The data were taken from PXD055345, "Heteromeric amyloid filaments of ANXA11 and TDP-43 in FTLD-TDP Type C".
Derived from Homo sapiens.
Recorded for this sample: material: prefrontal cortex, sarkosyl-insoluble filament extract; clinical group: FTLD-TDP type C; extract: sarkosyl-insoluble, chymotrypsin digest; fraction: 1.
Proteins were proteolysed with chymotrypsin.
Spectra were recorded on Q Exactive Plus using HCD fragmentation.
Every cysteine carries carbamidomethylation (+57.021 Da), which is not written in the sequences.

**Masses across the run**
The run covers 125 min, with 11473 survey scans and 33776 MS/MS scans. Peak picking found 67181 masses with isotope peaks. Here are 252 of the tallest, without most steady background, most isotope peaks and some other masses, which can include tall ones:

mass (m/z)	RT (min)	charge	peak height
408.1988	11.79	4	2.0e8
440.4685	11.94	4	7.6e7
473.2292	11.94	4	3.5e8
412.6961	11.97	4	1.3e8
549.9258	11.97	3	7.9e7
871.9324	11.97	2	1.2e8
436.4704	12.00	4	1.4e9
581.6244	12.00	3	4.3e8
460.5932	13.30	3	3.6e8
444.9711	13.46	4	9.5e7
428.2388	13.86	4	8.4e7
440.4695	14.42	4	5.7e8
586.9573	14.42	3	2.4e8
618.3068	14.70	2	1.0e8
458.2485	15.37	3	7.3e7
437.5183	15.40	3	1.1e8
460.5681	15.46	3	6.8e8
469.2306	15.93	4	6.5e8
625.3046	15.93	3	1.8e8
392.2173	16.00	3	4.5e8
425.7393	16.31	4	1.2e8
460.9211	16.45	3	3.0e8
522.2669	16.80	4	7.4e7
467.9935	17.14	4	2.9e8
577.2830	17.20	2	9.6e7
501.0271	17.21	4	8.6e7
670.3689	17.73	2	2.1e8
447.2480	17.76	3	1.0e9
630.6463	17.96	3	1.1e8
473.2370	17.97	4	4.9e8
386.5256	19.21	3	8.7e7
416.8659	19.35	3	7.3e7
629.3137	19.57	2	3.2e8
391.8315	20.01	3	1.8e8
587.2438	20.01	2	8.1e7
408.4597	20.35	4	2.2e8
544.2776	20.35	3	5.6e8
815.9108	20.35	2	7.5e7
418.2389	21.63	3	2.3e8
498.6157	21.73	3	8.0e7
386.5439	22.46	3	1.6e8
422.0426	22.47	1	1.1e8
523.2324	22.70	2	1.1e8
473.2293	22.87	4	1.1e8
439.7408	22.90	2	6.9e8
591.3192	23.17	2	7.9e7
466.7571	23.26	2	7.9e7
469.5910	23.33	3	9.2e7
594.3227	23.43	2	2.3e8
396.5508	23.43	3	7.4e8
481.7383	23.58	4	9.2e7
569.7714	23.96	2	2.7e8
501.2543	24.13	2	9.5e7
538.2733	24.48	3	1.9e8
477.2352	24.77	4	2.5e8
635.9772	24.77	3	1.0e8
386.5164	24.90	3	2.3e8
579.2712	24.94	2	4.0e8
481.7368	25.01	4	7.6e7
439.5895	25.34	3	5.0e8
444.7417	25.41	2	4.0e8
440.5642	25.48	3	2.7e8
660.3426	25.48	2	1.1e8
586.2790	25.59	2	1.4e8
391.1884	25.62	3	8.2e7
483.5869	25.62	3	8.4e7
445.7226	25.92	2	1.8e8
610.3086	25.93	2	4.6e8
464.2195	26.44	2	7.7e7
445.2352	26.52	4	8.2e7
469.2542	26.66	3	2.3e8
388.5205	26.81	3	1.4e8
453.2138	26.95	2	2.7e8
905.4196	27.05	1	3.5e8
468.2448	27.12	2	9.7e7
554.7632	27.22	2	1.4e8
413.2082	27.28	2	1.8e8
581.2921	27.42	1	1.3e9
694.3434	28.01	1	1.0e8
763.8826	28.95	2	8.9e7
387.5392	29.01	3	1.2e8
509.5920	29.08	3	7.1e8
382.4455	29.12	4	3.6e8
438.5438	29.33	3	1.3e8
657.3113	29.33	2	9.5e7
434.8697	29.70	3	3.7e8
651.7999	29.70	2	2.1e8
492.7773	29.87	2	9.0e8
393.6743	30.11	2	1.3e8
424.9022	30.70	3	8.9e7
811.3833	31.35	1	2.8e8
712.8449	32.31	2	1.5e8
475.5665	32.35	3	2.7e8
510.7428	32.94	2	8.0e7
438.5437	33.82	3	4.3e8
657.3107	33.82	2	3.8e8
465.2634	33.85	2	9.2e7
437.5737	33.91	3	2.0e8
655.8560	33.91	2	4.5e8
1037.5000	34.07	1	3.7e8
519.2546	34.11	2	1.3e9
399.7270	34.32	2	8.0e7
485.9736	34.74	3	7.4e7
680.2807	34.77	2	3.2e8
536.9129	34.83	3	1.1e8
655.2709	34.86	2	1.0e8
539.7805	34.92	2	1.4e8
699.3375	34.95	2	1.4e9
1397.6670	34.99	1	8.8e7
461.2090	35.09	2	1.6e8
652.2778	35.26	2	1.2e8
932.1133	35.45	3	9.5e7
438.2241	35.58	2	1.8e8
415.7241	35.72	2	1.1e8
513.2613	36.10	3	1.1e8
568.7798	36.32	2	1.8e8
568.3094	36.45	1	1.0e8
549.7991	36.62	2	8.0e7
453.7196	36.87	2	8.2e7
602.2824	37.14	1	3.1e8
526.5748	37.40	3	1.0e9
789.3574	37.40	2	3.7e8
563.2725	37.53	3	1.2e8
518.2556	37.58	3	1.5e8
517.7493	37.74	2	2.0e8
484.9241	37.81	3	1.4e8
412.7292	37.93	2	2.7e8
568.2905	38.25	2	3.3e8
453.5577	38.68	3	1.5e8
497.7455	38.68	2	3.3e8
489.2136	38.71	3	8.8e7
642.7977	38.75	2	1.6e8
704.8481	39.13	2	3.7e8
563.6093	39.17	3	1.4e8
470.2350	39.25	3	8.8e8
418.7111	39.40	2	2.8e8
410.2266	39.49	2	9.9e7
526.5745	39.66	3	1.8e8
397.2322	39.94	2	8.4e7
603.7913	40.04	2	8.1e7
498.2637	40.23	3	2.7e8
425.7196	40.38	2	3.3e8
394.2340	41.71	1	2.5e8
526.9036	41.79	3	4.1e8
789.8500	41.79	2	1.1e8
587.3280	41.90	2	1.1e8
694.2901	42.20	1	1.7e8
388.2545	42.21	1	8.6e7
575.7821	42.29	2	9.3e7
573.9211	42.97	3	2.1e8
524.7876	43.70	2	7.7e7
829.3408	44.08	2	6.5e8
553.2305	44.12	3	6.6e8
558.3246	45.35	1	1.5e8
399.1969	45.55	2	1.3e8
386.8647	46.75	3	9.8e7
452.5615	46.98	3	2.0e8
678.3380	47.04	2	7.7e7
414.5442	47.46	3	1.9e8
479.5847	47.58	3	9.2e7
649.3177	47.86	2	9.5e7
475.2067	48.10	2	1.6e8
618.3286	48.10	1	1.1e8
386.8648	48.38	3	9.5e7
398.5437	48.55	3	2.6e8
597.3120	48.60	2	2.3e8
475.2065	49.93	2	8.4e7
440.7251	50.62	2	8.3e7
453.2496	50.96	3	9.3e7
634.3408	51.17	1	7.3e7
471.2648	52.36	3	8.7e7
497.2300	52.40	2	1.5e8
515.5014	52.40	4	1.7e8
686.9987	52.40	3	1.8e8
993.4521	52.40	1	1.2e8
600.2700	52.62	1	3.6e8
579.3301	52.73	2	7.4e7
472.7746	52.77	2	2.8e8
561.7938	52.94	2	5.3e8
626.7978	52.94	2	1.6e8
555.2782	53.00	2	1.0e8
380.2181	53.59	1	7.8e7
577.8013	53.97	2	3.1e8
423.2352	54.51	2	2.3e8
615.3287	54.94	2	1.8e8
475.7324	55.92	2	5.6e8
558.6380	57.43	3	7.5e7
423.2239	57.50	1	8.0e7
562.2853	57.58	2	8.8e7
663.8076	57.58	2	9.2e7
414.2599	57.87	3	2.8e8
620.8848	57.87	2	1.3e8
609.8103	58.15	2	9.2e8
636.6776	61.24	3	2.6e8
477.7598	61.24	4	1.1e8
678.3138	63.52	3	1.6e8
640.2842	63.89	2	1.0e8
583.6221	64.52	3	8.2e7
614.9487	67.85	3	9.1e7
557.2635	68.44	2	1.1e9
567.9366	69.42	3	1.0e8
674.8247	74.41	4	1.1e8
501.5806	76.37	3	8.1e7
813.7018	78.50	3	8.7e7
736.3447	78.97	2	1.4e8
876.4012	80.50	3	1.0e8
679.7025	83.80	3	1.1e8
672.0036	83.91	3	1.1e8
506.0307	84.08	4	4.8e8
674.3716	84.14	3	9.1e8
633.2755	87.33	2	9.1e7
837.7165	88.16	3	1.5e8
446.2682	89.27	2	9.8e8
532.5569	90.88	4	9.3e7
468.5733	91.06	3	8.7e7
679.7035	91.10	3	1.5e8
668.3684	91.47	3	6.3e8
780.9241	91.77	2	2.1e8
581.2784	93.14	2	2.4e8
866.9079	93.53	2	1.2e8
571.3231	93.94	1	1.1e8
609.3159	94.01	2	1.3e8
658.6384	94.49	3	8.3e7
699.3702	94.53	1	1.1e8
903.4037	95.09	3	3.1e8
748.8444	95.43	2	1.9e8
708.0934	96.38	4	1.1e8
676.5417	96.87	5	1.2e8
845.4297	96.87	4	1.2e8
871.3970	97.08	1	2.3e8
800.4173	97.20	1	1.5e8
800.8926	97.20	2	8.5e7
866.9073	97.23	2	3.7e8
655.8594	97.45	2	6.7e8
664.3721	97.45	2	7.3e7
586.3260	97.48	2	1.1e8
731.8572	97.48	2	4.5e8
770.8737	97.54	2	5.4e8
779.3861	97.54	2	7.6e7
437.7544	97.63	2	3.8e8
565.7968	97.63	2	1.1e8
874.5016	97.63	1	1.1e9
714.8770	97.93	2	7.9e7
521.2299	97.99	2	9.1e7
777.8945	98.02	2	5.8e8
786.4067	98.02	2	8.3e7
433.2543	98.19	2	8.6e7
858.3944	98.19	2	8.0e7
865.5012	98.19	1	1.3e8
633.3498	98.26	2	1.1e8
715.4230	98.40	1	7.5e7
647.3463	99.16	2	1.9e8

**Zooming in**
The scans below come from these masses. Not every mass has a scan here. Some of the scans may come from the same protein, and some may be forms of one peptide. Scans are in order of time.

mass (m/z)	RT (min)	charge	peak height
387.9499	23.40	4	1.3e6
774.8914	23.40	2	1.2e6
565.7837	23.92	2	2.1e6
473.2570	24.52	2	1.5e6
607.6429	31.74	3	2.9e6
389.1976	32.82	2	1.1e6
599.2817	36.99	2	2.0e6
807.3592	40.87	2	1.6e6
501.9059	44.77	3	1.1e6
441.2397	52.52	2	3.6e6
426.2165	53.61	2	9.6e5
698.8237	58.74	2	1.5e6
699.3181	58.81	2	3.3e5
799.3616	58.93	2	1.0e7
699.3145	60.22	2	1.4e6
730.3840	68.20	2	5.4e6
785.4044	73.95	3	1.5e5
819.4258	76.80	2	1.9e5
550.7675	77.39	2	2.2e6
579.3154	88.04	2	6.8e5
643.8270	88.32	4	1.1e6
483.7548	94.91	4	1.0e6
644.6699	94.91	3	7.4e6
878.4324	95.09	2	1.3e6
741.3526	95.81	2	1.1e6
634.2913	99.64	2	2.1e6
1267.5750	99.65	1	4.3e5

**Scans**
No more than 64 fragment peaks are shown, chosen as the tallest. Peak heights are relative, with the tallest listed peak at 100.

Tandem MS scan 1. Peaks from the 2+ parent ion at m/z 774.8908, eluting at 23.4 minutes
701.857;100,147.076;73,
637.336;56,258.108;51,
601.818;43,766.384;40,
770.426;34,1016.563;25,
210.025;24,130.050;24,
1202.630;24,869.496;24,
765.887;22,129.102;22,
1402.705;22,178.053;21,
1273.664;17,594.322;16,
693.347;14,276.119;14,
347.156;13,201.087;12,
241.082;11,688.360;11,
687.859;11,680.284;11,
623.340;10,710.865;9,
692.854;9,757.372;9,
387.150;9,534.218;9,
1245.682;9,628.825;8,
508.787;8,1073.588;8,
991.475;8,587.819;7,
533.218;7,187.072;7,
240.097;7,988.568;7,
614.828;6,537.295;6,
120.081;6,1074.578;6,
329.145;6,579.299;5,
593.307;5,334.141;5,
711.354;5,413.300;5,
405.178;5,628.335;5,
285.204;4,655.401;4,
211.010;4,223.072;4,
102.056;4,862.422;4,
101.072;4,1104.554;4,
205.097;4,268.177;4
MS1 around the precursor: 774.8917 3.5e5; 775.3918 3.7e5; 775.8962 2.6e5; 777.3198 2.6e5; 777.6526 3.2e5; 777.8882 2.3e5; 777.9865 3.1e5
Peptide candidates:
* KRKQNDVFGEAEQ (near certain, 99%)
Assigned peaks: y_1 147.08; y_2 276.12; y_3 347.16; y_5 533.22; y_6 680.28; b_2 285.20; b_3 413.30; b_5 655.40; b_6 770.43; b_7 869.50; b_8 1016.56; b_8++ 508.79; b_9 1073.59; b_9++ 537.30; b_10 1202.63; b_10++ 601.82; b_11 1273.66; b_11++ 637.34; b_12 1402.71; b_12++ 701.86; y_1-NH3 130.05; y_2-H2O 258.11; y_3-H2O 329.15; b_2-NH3 268.18; b_10-NH3++ 593.31; b_11-H2O++ 628.34; b_11-NH3++ 628.83; b_12-H2O++ 692.85; b_12-NH3++ 693.35; a_8 988.57; prec-H2O++ 765.89; prec-NH3++ 766.38; GE internal 187.07; EA internal 201.09; FG internal 205.10; FGE internal 334.14; GEAE internal 387.15; FGEA internal 405.18; immonium Q 101.07; immonium E 102.06; immonium F 120.08

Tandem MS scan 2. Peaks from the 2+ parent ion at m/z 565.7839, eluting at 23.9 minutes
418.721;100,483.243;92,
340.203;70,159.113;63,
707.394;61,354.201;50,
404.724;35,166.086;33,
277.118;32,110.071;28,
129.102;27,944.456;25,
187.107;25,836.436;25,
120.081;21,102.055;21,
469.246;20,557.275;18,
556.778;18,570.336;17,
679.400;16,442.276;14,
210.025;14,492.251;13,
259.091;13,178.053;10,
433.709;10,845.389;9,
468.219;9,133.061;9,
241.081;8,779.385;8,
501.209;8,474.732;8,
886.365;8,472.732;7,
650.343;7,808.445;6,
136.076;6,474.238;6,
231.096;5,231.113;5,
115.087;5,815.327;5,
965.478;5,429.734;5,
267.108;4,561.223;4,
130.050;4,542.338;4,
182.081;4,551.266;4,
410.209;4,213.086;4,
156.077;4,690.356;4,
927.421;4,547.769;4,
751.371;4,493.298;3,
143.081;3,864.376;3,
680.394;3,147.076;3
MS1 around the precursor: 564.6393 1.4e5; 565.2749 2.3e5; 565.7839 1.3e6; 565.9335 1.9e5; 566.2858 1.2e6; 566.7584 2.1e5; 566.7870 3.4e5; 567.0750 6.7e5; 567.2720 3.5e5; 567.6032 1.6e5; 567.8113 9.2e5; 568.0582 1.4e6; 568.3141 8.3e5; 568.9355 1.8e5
Peptide candidates:
* SVVRQHEEF (near certain, 99%)
Assigned peaks: y_1 166.09; y_6 845.39; y_7 944.46; y_7++ 472.73; b_2 187.11; b_4 442.28; b_5 570.34; b_6 707.39; b_6++ 354.20; b_7 836.44; b_7++ 418.72; b_8 965.48; b_8++ 483.24; y_2-H2O 277.12; b_7-NH3++ 410.21; b_8-H2O++ 474.24; b_8-NH3++ 474.73; a_2 159.11; a_5 542.34; a_6 679.40; a_7 808.45; prec-H2O++ 556.78; EE-CO internal 231.10; EE-H2O internal 241.08; EE internal 259.09; HE internal 267.11; RQHE internal 551.27; immonium E 102.06; immonium H 110.07; immonium F 120.08; prec-H2O++ M+1 557.28

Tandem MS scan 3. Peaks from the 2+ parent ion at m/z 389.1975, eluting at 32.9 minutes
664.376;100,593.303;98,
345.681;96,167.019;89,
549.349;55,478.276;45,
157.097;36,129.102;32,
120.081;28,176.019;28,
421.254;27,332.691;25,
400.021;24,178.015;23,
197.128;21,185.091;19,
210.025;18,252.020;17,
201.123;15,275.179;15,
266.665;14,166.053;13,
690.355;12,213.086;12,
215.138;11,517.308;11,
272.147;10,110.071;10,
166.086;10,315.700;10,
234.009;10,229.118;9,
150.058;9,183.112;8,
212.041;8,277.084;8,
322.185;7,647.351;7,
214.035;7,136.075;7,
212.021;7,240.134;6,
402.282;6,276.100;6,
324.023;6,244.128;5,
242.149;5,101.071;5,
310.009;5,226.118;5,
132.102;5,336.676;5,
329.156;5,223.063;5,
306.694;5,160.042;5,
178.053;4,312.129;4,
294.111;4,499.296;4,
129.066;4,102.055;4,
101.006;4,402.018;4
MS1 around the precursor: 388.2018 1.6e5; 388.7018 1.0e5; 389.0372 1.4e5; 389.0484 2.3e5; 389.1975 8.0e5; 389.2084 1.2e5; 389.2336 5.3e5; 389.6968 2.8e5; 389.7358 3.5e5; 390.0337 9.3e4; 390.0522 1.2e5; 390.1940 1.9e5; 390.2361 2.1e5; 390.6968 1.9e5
Peptide candidates:
* SPDGRVF (near certain, 98%)
Assigned peaks: y_1 166.09; y_3 421.25; y_4 478.28; y_5 593.30; y_6 690.36; y_6++ 345.68; b_2 185.09; y_6-H2O++ 336.68; a_2 157.10; DGR internal 329.16; immonium F 120.08

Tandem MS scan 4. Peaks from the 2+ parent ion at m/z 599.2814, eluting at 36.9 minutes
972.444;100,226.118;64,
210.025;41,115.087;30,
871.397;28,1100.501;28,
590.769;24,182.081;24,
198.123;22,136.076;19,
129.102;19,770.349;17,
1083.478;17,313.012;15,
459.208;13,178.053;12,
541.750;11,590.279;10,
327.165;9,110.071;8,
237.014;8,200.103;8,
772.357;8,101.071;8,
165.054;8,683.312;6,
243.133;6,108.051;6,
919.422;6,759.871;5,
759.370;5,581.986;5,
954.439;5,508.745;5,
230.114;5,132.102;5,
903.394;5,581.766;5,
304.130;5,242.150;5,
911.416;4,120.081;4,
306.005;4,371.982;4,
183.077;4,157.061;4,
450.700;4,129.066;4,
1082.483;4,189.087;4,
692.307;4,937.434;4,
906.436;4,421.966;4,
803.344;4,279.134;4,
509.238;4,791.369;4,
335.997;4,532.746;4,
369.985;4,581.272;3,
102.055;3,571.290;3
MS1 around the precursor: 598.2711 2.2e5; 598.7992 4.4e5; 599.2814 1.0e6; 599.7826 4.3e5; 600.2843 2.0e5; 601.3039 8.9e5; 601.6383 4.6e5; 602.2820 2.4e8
Peptide candidates:
* PQTTSMRDVY (near certain, 99%)
Assigned peaks: y_1 182.08; y_5 683.31; y_6 770.35; y_7 871.40; y_8 972.44; y_9 1100.50; b_2 226.12; b_3 327.17; b_8++ 459.21; b_9++ 508.75; y_8-H2O 954.44; y_9-H2O 1082.48; y_9-NH3 1083.48; y_9-H2O++ 541.75; b_8-NH3++ 450.70; a_2 198.12; prec-H2O++ 590.28; prec-NH3++ 590.77; TS internal 189.09; QT internal 230.11; immonium Q 101.07; immonium Y 136.08

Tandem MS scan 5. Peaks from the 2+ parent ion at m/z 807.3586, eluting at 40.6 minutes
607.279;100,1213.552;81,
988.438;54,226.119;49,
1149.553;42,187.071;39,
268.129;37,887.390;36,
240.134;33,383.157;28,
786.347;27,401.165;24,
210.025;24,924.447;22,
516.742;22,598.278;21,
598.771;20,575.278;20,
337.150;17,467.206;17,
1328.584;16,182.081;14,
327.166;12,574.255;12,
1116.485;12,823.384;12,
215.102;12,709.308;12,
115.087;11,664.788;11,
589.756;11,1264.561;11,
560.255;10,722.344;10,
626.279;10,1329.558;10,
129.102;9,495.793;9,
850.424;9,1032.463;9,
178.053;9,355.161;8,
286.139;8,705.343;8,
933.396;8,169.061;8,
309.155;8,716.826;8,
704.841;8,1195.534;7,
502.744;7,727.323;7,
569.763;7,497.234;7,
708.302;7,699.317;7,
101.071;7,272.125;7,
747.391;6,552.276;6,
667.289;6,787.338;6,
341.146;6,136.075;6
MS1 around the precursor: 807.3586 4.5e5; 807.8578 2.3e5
Compared with scan 4, this peptide measures about 416.15 Da heavier. The peaks in common include scan 4's y_1. Shifted by that mass, divided by the ion's charge: scan 4's b_8++ to 667.29 (b_12++ here), b_9++ to 716.83 (b_13++ here).
Peptide candidates:
* EGVDPQTTSM[+15.9949]RDVY (near certain, 99%)
Assigned peaks: y_1 182.08; y_4 552.28; y_5 699.32; y_6 786.35; y_7 887.39; y_8 988.44; y_9 1116.49; y_10 1213.55; y_10++ 607.28; y_11 1328.58; y_11++ 664.79; b_2 187.07; b_3 286.14; b_4 401.17; b_6 626.28; b_7 727.32; b_12++ 667.29; b_13++ 716.83; y_6-CH4SO 722.34; y_10-CH4SO 1149.55; y_10-H2O 1195.53; y_10-CH4SO++ 575.28; y_10-H2O++ 598.28; y_10-NH3++ 598.77; b_2-H2O 169.06; b_3-H2O 268.13; b_4-H2O 383.16; b_7-H2O 709.31; b_13-NH3++ 708.30; VD internal 215.10; PQ internal 226.12; GVD internal 272.13; PQT-H2O internal 309.16; PQT internal 327.17; DPQ internal 341.15; immonium Q 101.07; immonium Y 136.08

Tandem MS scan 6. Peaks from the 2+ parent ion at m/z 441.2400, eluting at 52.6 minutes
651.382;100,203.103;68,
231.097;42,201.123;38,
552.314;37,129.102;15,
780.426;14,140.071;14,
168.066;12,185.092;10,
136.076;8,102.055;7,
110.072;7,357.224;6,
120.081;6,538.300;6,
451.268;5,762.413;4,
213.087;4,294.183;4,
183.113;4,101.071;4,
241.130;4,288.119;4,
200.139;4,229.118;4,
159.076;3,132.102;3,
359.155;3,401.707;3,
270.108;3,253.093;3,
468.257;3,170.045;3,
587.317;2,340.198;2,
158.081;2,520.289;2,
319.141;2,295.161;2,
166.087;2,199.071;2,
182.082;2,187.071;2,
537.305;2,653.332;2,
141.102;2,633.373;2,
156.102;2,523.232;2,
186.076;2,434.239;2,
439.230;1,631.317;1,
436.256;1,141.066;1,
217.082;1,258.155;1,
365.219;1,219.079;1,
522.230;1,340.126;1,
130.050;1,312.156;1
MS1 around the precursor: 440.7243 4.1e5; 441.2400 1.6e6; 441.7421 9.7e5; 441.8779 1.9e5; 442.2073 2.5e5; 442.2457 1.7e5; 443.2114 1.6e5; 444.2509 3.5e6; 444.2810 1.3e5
Peptide candidates:
* TEVTRYL (near certain, 99%)
Assigned peaks: y_1 132.10; y_3 451.27; y_4 552.31; y_5 651.38; y_6 780.43; b_2 231.10; b_5 587.32; y_3-NH3 434.24; y_5-H2O 633.37; y_6-H2O 762.41; b_2-H2O 213.09; b_3-H2O 312.16; a_2 203.10; VT-H2O internal 183.11; VT internal 201.12; EV internal 229.12; TR internal 258.16; VTR internal 357.22; VTRY internal 520.29; immonium E 102.06; immonium Y 136.08

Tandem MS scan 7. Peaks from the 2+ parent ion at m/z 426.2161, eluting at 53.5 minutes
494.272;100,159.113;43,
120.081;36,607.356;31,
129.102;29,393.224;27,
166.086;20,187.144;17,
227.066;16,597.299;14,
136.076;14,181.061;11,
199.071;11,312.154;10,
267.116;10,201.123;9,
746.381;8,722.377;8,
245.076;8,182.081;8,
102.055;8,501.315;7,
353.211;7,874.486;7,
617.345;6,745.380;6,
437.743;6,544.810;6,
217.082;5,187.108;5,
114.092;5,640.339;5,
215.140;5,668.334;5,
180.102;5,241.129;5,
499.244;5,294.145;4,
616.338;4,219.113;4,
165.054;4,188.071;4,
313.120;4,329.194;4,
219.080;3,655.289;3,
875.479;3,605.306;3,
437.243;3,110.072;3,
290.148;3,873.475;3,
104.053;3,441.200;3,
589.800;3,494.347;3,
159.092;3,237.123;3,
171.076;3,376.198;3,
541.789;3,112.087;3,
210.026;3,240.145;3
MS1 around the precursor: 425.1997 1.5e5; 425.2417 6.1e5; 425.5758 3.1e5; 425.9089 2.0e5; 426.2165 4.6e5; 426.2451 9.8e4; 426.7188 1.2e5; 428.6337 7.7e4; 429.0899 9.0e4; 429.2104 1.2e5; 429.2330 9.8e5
Peptide candidates:
* EDITRAF (near certain, 99%)
Assigned peaks: y_1 166.09; y_2 237.12; y_3 393.22; y_4 494.27; y_5 607.36; y_6 722.38; b_2 245.08; y_2-H2O 219.11; y_3-NH3 376.20; b_2-H2O 227.07; b_4-H2O 441.20; b_5-H2O 597.30; b_6-H2O 668.33; a_1 102.06; a_2 217.08; IT-CO internal 187.14; IT internal 215.14; TRA internal 329.19; immonium R-NH3 112.09; immonium F 120.08
Further peaks fit a co-eluting peptide: SVTLKEDGVRGL (3+), giving b_2 187.11; y_5 501.32; y_6 616.34; y_7 745.38; y_8 873.48

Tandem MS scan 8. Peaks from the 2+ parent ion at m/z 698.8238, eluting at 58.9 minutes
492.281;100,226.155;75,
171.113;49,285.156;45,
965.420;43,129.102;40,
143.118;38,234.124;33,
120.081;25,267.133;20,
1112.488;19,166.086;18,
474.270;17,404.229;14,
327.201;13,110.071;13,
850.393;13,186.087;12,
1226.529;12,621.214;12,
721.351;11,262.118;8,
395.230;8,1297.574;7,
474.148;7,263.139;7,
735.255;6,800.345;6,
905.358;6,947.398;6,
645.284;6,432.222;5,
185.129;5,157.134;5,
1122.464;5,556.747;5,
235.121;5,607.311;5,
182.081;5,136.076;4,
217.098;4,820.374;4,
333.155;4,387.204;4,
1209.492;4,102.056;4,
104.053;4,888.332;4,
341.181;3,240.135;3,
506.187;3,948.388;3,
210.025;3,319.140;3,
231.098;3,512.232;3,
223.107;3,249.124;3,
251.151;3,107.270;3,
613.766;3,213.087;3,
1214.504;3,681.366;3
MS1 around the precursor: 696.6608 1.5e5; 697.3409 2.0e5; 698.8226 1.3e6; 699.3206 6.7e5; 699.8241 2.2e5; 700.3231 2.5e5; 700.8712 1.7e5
Peptide candidates:
* VANFDENDPKTF (near certain, 99%)
Assigned peaks: y_1 166.09; y_2 267.13; y_3 395.23; y_4 492.28; y_5 607.31; y_6 721.35; y_7 850.39; y_8 965.42; y_9 1112.49; y_9++ 556.75; y_10 1226.53; y_10++ 613.77; y_11 1297.57; b_2 171.11; b_3 285.16; b_4 432.22; b_8 905.36; y_2-H2O 249.12; y_4-H2O 474.27; y_8-NH3 948.39; b_8-NH3 888.33; a_2 143.12; a_4 404.23; AN internal 186.09; DP internal 213.09; PK internal 226.16; NF-CO internal 234.12; NF internal 262.12; PKT internal 327.20; ANF internal 333.16; DPK internal 341.18; DEND internal 474.15; NFDE internal 506.19; immonium E 102.06; immonium F 120.08

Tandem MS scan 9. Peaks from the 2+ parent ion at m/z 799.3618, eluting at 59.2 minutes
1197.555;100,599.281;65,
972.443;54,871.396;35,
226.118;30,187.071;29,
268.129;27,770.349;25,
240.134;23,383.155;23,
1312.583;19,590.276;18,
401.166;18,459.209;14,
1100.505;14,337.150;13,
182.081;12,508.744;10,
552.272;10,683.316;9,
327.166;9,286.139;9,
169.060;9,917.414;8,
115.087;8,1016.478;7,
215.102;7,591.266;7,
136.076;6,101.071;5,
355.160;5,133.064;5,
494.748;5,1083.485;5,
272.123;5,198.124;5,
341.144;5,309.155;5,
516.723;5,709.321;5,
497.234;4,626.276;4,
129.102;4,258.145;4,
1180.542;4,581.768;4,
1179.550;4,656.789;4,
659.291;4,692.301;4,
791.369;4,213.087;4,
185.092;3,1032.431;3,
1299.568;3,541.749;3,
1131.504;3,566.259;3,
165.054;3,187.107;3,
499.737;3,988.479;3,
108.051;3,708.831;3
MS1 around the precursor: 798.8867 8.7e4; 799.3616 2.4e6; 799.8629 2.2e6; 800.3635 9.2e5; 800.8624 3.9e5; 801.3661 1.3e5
Compared with scan 5, the neutral mass is about 15.99 Da lighter. Shared peaks include scan 5's b_2, b_3, b_4, b_6, y_1 and y_4. Moved by the same mass, divided by the ion's charge: scan 5's b_12++ to 659.29, y_5 to 683.32, y_6 to 770.35, y_7 to 871.40, y_8 to 972.44.
Peptide candidates:
* EGVDPQTTSMRDVY (near certain, 99%)
Assigned peaks: y_1 182.08; y_4 552.27; y_5 683.32; y_6 770.35; y_7 871.40; y_8 972.44; y_9 1100.51; y_10 1197.56; y_10++ 599.28; y_11 1312.58; y_11++ 656.79; b_2 187.07; b_3 286.14; b_4 401.17; b_6 626.28; b_12++ 659.29; y_9-NH3 1083.49; y_9-H2O++ 541.75; y_10-H2O 1179.55; y_10-H2O++ 590.28; b_2-H2O 169.06; b_3-H2O 268.13; b_4-H2O 383.16; b_7-H2O 709.32; b_12-H2O 1299.57; a_3 258.15; DP-CO internal 185.09; VD-CO internal 187.11; PQ-CO internal 198.12; DP internal 213.09; VD internal 215.10; PQ internal 226.12; GVD internal 272.12; PQT-H2O internal 309.16; PQT internal 327.17; DPQ internal 341.14; immonium Q 101.07; immonium Y 136.08

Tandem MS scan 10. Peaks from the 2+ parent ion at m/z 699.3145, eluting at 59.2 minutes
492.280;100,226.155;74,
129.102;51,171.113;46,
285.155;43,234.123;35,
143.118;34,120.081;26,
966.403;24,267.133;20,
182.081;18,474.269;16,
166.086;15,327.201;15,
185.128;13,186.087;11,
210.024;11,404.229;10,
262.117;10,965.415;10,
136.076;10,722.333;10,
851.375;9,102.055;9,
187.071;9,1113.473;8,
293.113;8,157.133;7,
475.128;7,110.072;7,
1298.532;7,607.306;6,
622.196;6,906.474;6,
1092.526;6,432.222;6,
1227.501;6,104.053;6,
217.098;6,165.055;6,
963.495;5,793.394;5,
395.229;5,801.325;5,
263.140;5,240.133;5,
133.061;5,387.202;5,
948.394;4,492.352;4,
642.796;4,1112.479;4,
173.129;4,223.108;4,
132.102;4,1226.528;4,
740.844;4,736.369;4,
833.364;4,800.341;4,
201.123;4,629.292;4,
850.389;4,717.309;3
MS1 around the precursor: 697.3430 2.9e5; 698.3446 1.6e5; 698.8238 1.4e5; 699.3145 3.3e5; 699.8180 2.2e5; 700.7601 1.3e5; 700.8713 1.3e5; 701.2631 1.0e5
Against scan 8, this peptide measures about 0.98 Da heavier. The peaks in common include scan 8's b_2, b_3, b_4, y_1, y_2, y_3, y_4 and y_5. Shifted by that mass: scan 8's y_6 to 722.33, y_7 to 851.38, y_8 to 966.40, y_9 to 1113.47.
Peptide candidates:
* VANFDEN[+0.9840]DPKTF (near certain, 99%)
Assigned peaks: y_1 166.09; y_2 267.13; y_3 395.23; y_4 492.28; y_5 607.31; y_6 722.33; y_7 851.38; y_8 966.40; y_9 1113.47; b_2 171.11; b_3 285.16; b_4 432.22; y_4-H2O 474.27; y_7-H2O 833.36; y_8-H2O 948.39; a_2 143.12; a_4 404.23; AN internal 186.09; PK internal 226.16; NF-CO internal 234.12; NF internal 262.12; PKT internal 327.20; DEN[+0.9840]D internal 475.13; immonium E 102.06; immonium F 120.08

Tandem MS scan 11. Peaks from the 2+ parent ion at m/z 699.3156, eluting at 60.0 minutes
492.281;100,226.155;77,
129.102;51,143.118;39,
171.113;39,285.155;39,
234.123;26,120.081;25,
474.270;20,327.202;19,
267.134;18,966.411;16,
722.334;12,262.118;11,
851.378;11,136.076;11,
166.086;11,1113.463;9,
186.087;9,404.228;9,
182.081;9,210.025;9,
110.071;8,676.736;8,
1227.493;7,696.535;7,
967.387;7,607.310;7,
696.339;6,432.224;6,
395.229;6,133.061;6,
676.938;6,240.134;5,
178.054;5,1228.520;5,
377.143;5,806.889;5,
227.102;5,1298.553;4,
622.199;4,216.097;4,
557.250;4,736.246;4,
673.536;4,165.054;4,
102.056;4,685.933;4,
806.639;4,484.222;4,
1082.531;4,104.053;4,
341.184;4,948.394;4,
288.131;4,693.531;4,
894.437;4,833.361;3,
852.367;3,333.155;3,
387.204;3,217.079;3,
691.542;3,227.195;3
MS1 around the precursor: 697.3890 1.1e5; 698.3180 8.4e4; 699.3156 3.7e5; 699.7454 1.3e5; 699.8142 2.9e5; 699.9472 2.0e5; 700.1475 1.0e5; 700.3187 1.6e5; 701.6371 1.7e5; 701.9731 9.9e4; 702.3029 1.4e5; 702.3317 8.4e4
The same precursor as scan 10. The peaks in common include that scan's y_2, y_3, y_4, y_5, y_6, y_7, y_8 and y_9.
Peptide candidates:
* VANFDEN[+0.9840]DPKTF (near certain, 99%)
Assigned peaks: y_1 166.09; y_2 267.13; y_3 395.23; y_4 492.28; y_5 607.31; y_6 722.33; y_7 851.38; y_8 966.41; y_9 1113.46; y_11 1298.55; b_2 171.11; b_3 285.16; b_4 432.22; y_4-H2O 474.27; y_7-H2O 833.36; y_8-H2O 948.39; a_2 143.12; a_4 404.23; AN internal 186.09; PK internal 226.16; NF-CO internal 234.12; NF internal 262.12; PKT internal 327.20; ANF internal 333.16; DPK internal 341.18; NFD internal 377.14; immonium E 102.06; immonium F 120.08

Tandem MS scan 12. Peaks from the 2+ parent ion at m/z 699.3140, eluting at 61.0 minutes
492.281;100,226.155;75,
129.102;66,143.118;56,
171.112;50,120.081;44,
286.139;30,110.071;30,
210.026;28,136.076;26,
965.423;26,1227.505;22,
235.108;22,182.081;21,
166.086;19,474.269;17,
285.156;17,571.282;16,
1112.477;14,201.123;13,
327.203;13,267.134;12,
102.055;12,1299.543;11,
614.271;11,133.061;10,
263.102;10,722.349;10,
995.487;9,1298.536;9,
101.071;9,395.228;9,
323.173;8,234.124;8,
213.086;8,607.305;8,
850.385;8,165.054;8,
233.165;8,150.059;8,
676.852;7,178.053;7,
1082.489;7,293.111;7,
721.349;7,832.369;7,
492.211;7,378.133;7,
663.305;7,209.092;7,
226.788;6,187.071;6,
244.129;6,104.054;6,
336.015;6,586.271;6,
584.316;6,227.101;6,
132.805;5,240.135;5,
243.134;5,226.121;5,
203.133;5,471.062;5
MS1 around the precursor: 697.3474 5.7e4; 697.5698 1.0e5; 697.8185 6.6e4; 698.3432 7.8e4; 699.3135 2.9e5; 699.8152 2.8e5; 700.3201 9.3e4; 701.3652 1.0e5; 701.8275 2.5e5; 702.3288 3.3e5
Same precursor as scan 10, but 2 min later. A modification may sit on another residue here, which would move the fragments between the two sites. Shared peaks include scan 10's b_2, y_1, y_2, y_3, y_4 and y_5.
Peptide candidates:
* VAN[+0.9840]FDENDPKTF (near certain, 99%)
Assigned peaks: y_1 166.09; y_2 267.13; y_3 395.23; y_4 492.28; y_5 607.31; y_6 721.35; y_7 850.39; y_8 965.42; y_9 1112.48; y_10 1227.51; y_10++ 614.27; y_11 1298.54; b_2 171.11; b_3 286.14; y_4-H2O 474.27; y_7-H2O 832.37; a_2 143.12; AN[+0.9840] internal 187.07; DP internal 213.09; PK internal 226.16; N[+0.9840]F-CO internal 235.11; N[+0.9840]F internal 263.10; PKT internal 327.20; immonium E 102.06; immonium F 120.08; y_11 M+1 1299.54

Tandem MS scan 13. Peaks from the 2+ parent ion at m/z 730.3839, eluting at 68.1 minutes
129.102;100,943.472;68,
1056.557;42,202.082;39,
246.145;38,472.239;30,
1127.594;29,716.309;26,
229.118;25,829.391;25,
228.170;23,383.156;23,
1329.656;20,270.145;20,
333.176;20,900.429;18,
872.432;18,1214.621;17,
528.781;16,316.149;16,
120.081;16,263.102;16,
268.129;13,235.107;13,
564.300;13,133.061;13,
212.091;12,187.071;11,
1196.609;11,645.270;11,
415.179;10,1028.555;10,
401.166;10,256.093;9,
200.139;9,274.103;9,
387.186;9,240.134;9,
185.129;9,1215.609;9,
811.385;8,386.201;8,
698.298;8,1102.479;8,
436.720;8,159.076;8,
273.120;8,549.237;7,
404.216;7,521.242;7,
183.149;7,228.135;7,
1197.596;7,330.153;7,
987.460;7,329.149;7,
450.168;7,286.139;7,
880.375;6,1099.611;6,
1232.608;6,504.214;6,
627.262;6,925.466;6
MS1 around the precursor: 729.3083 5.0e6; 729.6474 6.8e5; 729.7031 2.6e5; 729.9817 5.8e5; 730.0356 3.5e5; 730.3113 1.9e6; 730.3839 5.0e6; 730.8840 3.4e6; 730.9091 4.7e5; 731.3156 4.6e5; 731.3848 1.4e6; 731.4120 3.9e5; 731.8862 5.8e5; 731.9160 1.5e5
Peptide candidates:
* KVPSTETEALASNL (very likely, 90%)
Assigned peaks: y_2 246.15; y_3 333.18; y_4 404.22; y_12 1232.61; b_2 228.17; b_8 872.43; b_8++ 436.72; b_9 943.47; b_9++ 472.24; b_10 1056.56; b_10++ 528.78; b_11 1127.59; b_11++ 564.30; b_12 1214.62; y_2-H2O 228.14; y_2-NH3 229.12; y_3-NH3 316.15; y_4-H2O 386.20; y_4-NH3 387.19; b_9-H2O 925.47; b_12-H2O 1196.61; b_12-NH3 1197.60; a_10 1028.56; AS internal 159.08; AL internal 185.13; SN internal 202.08; PST-H2O internal 268.13; ASN internal 273.12; PST internal 286.14; PSTE internal 415.18; PSTETE internal 645.27

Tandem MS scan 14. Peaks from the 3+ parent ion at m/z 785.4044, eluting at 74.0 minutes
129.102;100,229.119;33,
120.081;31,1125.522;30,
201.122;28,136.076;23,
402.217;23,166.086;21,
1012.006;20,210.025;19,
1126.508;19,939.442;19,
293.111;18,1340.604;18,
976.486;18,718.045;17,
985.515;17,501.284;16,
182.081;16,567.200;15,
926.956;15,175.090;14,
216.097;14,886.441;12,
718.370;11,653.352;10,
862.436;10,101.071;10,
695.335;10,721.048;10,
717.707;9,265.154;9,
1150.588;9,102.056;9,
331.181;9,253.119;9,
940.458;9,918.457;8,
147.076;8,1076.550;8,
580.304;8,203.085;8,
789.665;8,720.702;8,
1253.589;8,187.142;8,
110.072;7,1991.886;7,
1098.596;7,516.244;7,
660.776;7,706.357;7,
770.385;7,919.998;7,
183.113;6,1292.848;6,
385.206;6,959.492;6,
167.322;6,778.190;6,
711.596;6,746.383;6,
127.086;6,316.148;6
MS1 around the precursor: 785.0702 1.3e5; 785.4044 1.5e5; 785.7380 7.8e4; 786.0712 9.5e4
Peptide candidates:
* AMKAVENSSTAIGIRCKDGVVF via the M+1 peak (very likely, 90%)
Assigned peaks: y_1 166.09; y_2 265.15; y_10 1150.59; y_16++ 862.44; y_17++ 926.96; y_18++ 976.49; y_19++ 1012.01; y_20+++ 717.71; b_2 203.09; b_3 331.18; b_4 402.22; b_5 501.28; y_9-NH3 1076.55; y_17-NH3++ 918.46; a_2 175.09; immonium E 102.06; immonium F 120.08; y_20+++ M+1 718.05

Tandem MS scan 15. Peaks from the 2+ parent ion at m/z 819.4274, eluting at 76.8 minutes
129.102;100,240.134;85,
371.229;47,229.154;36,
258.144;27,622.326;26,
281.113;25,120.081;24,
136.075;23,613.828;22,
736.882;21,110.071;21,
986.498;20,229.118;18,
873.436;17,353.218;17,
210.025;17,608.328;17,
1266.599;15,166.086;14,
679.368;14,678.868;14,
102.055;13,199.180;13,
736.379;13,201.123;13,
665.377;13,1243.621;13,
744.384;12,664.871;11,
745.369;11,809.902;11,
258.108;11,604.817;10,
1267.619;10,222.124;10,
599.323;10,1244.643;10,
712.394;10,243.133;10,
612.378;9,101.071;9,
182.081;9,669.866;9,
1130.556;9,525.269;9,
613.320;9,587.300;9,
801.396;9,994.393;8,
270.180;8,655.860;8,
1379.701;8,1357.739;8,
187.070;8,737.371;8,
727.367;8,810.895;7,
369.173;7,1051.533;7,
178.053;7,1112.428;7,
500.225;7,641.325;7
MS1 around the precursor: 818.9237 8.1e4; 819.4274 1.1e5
Peptide candidates:
* EKISESAKQELIDF via the M+1 peak (near certain, 99%)
Assigned peaks: y_1 166.09; y_2 281.11; y_11 1266.60; y_12 1379.70; b_2 258.14; b_3 371.23; b_5 587.30; b_7 745.37; b_10 1130.56; b_11++ 622.33; b_12++ 678.87; b_13++ 736.38; b_2-H2O 240.13; b_3-H2O 353.22; b_7-H2O 727.37; b_11-H2O++ 613.32; b_12-H2O++ 669.87; a_1 102.06; immonium Q 101.07; immonium F 120.08; b_12++ M+1 679.37; b_13++ M+1 736.88

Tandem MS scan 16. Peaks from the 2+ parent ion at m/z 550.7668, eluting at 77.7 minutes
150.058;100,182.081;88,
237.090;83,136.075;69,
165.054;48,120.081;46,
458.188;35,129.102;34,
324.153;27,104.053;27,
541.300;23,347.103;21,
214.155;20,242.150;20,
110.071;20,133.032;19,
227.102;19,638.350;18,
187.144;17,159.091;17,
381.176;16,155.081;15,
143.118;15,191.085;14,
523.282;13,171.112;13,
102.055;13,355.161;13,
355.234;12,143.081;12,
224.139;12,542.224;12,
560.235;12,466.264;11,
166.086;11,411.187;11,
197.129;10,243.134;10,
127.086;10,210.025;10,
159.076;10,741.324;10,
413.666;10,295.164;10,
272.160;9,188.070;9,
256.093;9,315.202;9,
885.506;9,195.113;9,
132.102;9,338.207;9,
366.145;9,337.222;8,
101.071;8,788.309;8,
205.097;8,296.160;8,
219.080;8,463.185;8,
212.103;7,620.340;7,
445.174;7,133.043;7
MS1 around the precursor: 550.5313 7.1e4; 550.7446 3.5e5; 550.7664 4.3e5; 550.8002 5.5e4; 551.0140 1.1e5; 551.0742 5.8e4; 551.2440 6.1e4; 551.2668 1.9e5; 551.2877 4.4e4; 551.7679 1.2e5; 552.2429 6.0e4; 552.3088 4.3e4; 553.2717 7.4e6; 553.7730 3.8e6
Peptide candidates:
* QLLEGPPESM (near certain, 99%)
Assigned peaks: y_1 150.06; y_2 237.09; y_4 463.19; y_5 560.24; b_2 242.15; b_3 355.23; b_5 541.30; b_6 638.35; y_2-H2O 219.08; y_4-H2O 445.17; y_5-H2O 542.22; b_2-H2O 224.14; b_3-H2O 337.22; b_3-NH3 338.21; b_4-H2O 466.26; b_5-H2O 523.28; b_6-H2O 620.34; a_1 101.07; a_2 214.16; PPE internal 324.15; EGPP internal 381.18; PPES internal 411.19; immonium E 102.06; immonium M 104.05

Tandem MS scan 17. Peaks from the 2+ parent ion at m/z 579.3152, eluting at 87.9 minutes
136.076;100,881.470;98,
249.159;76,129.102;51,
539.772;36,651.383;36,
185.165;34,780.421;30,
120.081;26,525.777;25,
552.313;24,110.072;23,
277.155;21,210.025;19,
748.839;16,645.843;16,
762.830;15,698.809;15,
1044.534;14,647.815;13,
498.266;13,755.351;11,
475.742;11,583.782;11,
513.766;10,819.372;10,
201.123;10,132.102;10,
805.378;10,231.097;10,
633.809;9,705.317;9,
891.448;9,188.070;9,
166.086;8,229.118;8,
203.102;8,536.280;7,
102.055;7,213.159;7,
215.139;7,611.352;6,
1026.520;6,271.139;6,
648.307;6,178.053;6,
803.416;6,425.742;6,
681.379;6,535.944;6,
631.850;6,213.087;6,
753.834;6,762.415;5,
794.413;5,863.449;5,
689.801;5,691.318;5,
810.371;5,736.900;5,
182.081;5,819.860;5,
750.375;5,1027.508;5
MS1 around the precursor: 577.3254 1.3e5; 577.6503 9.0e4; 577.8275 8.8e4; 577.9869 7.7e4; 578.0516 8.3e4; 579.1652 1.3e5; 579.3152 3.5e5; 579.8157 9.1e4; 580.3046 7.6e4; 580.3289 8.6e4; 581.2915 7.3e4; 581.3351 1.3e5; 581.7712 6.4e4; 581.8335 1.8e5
Compared with scan 6, this peptide measures about 276.15 Da heavier. Shared peaks include that scan's y_1, y_4, y_5 and y_6. Moved by the same mass: that scan's b_5 to 863.45 (b_7 here).
Peptide candidates:
* LYTEVTRYL (near certain, 99%)
Assigned peaks: y_1 132.10; y_4 552.31; y_5 651.38; y_6 780.42; y_7 881.47; y_8 1044.53; b_2 277.16; b_7 863.45; b_8 1026.52; b_8++ 513.77; y_6-H2O 762.42; y_8-NH3 1027.51; a_2 249.16; VT internal 201.12; TE-CO internal 203.10; TE-H2O internal 213.09; EV internal 229.12; TE internal 231.10; immonium E 102.06; immonium Y 136.08

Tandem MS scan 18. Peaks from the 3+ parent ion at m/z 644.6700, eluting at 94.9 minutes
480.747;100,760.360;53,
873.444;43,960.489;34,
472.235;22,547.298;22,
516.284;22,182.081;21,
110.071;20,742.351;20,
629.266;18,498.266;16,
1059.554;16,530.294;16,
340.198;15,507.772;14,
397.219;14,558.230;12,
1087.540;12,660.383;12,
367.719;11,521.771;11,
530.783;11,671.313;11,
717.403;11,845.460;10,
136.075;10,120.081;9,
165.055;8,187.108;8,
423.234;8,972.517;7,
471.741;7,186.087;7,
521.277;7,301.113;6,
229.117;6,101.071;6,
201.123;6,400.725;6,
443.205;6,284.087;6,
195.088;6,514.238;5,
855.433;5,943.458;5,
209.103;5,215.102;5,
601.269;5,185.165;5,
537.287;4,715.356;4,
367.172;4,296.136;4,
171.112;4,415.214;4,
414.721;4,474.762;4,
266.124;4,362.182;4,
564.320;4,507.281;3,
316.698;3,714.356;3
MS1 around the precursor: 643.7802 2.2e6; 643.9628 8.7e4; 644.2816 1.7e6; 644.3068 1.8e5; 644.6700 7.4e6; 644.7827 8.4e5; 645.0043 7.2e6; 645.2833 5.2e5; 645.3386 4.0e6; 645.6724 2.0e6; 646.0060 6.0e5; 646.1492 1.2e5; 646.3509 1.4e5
Peptide candidates:
* RKFDLGQDVIDFTGHAL (near certain, 99%)
Assigned peaks: y_3 340.20; y_4 397.22; y_5 498.27; y_7 760.36; y_8 873.44; y_9 972.52; y_10 1087.54; b_4 547.30; b_5 660.38; b_6 717.40; b_7 845.46; b_7++ 423.23; b_8 960.49; b_8++ 480.75; b_9 1059.55; y_7-H2O 742.35; y_8-H2O 855.43; b_7-NH3++ 414.72; b_8-NH3 943.46; b_8-H2O++ 471.74; b_8-NH3++ 472.24; b_9-H2O++ 521.28; b_9-NH3++ 521.77; LG internal 171.11; GQ internal 186.09; DV-CO internal 187.11; GH internal 195.09; DL-CO internal 201.12; HA internal 209.10; DV internal 215.10; DL internal 229.12; GHA internal 266.12; TGH internal 296.14; GQD internal 301.11; TGHA internal 367.17; FTGH internal 443.21; immonium Q 101.07; immonium H 110.07; immonium F 120.08

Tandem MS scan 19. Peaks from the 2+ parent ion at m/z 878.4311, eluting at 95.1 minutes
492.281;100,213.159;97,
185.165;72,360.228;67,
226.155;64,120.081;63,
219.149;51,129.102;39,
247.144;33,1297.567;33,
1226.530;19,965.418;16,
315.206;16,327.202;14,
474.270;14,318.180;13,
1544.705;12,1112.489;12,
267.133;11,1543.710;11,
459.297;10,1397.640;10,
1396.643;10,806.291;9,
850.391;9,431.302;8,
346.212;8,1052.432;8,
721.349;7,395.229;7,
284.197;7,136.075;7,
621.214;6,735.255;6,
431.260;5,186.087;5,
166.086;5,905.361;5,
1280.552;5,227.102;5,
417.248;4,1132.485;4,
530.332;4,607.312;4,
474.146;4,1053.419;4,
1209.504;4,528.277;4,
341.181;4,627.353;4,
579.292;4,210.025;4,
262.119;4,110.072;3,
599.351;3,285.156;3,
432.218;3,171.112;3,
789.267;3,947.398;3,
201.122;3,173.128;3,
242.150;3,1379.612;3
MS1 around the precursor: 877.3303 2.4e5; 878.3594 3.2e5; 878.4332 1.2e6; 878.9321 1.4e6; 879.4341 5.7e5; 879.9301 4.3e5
Compared with scan 8, the neutral mass is about 359.21 Da heavier. Shared peaks include that scan's y_4, y_5, y_6, y_7, y_8, y_9, y_10 and y_11. Shifted by that mass: that scan's b_2 to 530.33 (b_5 here).
Peptide candidates:
* LVFVANFDENDPKTF (near certain, 99%)
Assigned peaks: y_1 166.09; y_2 267.13; y_3 395.23; y_4 492.28; y_5 607.31; y_6 721.35; y_7 850.39; y_8 965.42; y_9 1112.49; y_10 1226.53; y_11 1297.57; y_12 1396.64; y_13 1543.71; b_2 213.16; b_3 360.23; b_4 459.30; b_5 530.33; y_4-H2O 474.27; y_10-NH3 1209.50; y_11-NH3 1280.55; y_12-NH3 1379.61; b_6-NH3 627.35; a_2 185.17; a_4 431.30; VA internal 171.11; AN internal 186.09; VF-CO internal 219.15; PK internal 226.16; VF internal 247.14; NF internal 262.12; VAN internal 285.16; FVA internal 318.18; PKT internal 327.20; DPK internal 341.18; VFV internal 346.21; VFVA internal 417.25; DEND internal 474.15; immonium F 120.08; y_12 M+1 1397.64; y_13 M+1 1544.71

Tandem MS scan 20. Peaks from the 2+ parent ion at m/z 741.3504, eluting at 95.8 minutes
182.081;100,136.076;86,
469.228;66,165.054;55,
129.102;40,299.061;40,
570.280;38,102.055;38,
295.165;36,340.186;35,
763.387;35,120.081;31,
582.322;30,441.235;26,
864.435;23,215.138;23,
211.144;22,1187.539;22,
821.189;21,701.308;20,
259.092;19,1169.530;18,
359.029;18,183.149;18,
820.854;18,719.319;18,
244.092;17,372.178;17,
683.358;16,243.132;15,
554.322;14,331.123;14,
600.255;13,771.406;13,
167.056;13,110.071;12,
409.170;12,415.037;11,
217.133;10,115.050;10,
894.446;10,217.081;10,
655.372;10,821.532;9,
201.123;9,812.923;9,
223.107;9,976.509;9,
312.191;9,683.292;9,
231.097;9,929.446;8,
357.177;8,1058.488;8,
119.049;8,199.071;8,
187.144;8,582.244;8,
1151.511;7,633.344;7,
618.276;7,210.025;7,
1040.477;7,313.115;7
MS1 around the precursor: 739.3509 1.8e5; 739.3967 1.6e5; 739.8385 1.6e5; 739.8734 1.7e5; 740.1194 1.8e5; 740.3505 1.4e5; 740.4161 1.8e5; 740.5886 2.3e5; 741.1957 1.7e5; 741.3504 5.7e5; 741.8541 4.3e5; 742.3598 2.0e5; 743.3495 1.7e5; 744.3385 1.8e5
Peptide candidates:
* GGESSSITPLEELY (near certain, 99%)
Assigned peaks: y_1 182.08; y_2 295.17; y_6 763.39; y_7 864.44; b_2 115.05; b_3 244.09; b_4 331.12; b_7 618.28; b_8 719.32; b_10 929.45; b_11 1058.49; b_12 1187.54; b_4-H2O 313.12; b_7-H2O 600.26; b_8-H2O 701.31; b_11-H2O 1040.48; b_12-H2O 1169.53; ITP internal 312.19; PLE internal 340.19; LEE internal 372.18; TPLE internal 441.24; PLEE internal 469.23; immonium E 102.06; immonium Y 136.08

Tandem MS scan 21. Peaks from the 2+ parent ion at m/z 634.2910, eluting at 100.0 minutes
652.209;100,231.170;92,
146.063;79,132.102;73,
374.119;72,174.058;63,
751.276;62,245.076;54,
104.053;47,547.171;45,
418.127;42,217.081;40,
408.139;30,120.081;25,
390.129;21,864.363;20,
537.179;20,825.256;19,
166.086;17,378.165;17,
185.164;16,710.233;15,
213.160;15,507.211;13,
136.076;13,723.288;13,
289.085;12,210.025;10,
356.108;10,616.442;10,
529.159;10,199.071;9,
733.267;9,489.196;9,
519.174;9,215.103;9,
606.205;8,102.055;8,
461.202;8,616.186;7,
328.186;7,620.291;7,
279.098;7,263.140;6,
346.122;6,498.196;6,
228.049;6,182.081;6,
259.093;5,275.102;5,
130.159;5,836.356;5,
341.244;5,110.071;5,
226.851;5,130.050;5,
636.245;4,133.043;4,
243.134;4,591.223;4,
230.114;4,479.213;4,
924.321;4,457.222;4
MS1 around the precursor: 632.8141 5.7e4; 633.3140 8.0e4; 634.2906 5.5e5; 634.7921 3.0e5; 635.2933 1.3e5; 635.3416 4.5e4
Peptide candidates:
* [+42.0106]-MDEEYDVIVL (near certain, 99%)
Assigned peaks: y_1 132.10; y_2 231.17; b_1 174.06; b_2 289.09; b_3 418.13; b_4 547.17; b_5 710.23; b_6 825.26; b_7 924.32; y_2-H2O 213.16; b_4-H2O 529.16; a_1 146.06; a_3 390.13; a_4 519.17; DV internal 215.10; DE-CO internal 217.08; DE internal 245.08; EE internal 259.09; YD internal 279.10; DVI internal 328.19; DEE-H2O internal 356.11; DEE internal 374.12; YDV internal 378.17; EYD internal 408.14; EYDV internal 507.21; DEEY internal 537.18; immonium E 102.06; immonium M 104.05; immonium Y 136.08

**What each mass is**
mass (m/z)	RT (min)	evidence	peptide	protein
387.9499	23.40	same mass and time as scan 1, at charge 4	KRKQNDVFGEAEQ	GDI1
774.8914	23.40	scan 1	KRKQNDVFGEAEQ	GDI1
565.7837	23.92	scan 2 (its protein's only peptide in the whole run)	SVVRQHEEF	SNX6 (or a close relative) (rests on one peptide)
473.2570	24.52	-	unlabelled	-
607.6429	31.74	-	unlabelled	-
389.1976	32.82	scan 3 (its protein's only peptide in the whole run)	SPDGRVF	PSMA3 (rests on one peptide)
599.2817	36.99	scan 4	PQTTSMRDVY	GDI1
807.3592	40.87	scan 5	EGVDPQTTSM[+15.9949]RDVY	GDI1
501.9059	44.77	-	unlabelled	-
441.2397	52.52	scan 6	TEVTRYL	GDI1 (or a close relative)
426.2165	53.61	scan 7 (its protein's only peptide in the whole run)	EDITRAF	SLC2A3 (or a close relative) (rests on one peptide)
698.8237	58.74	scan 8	VANFDENDPKTF	GDI1
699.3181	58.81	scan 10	VANFDEN[+0.9840]DPKTF	GDI1
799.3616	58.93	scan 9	EGVDPQTTSMRDVY	GDI1
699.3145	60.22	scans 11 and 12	VANFDEN[+0.9840]DPKTF	GDI1
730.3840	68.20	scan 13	KVPSTETEALASNL	GDI1
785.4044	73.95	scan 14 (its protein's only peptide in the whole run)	AMKAVENSSTAIGIRCKDGVVF via the M+1 peak	PSMA3 (rests on one peptide)
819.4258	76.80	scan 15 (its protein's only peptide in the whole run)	EKISESAKQELIDF via the M+1 peak	SNX6 (rests on one peptide)
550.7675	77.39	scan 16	QLLEGPPESM	GDI1
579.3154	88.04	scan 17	LYTEVTRYL	GDI1 (or a close relative)
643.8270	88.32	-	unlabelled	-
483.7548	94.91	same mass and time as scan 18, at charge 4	RKFDLGQDVIDFTGHAL	GDI1
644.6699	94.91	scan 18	RKFDLGQDVIDFTGHAL	GDI1
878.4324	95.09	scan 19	LVFVANFDENDPKTF	GDI1
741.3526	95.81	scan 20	GGESSSITPLEELY	GDI1
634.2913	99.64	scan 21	[+42.0106]-MDEEYDVIVL	GDI1
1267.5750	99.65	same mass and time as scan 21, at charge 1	[+42.0106]-MDEEYDVIVL	GDI1

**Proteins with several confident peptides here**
- Scans 1, 4, 5, 6, 8, 9, 10, 11, 12, 13, 16, 17, 18, 19, 20 and 21: 12 peptides of Rab GDP dissociation inhibitor alpha (GDI1, P31150). These scans cover residues 1-10, 40-53, 57-66, 92-100, 118-131, 144-189 and 435-447 of its 447 residues. 2 of the peptides could also come from a close relative.
- Scans 2 and 15: 2 peptides of Sorting nexin-6 (SNX6, Q9UNH7). These scans cover residues 65-73 and 352-365 of its 406 residues. 1 of the peptides could also come from a close relative.
- Scans 3 and 14: 2 peptides of Proteasome subunit alpha type-3 (PSMA3, P25788). These scans cover residues 16-22 and 27-48 of its 255 residues.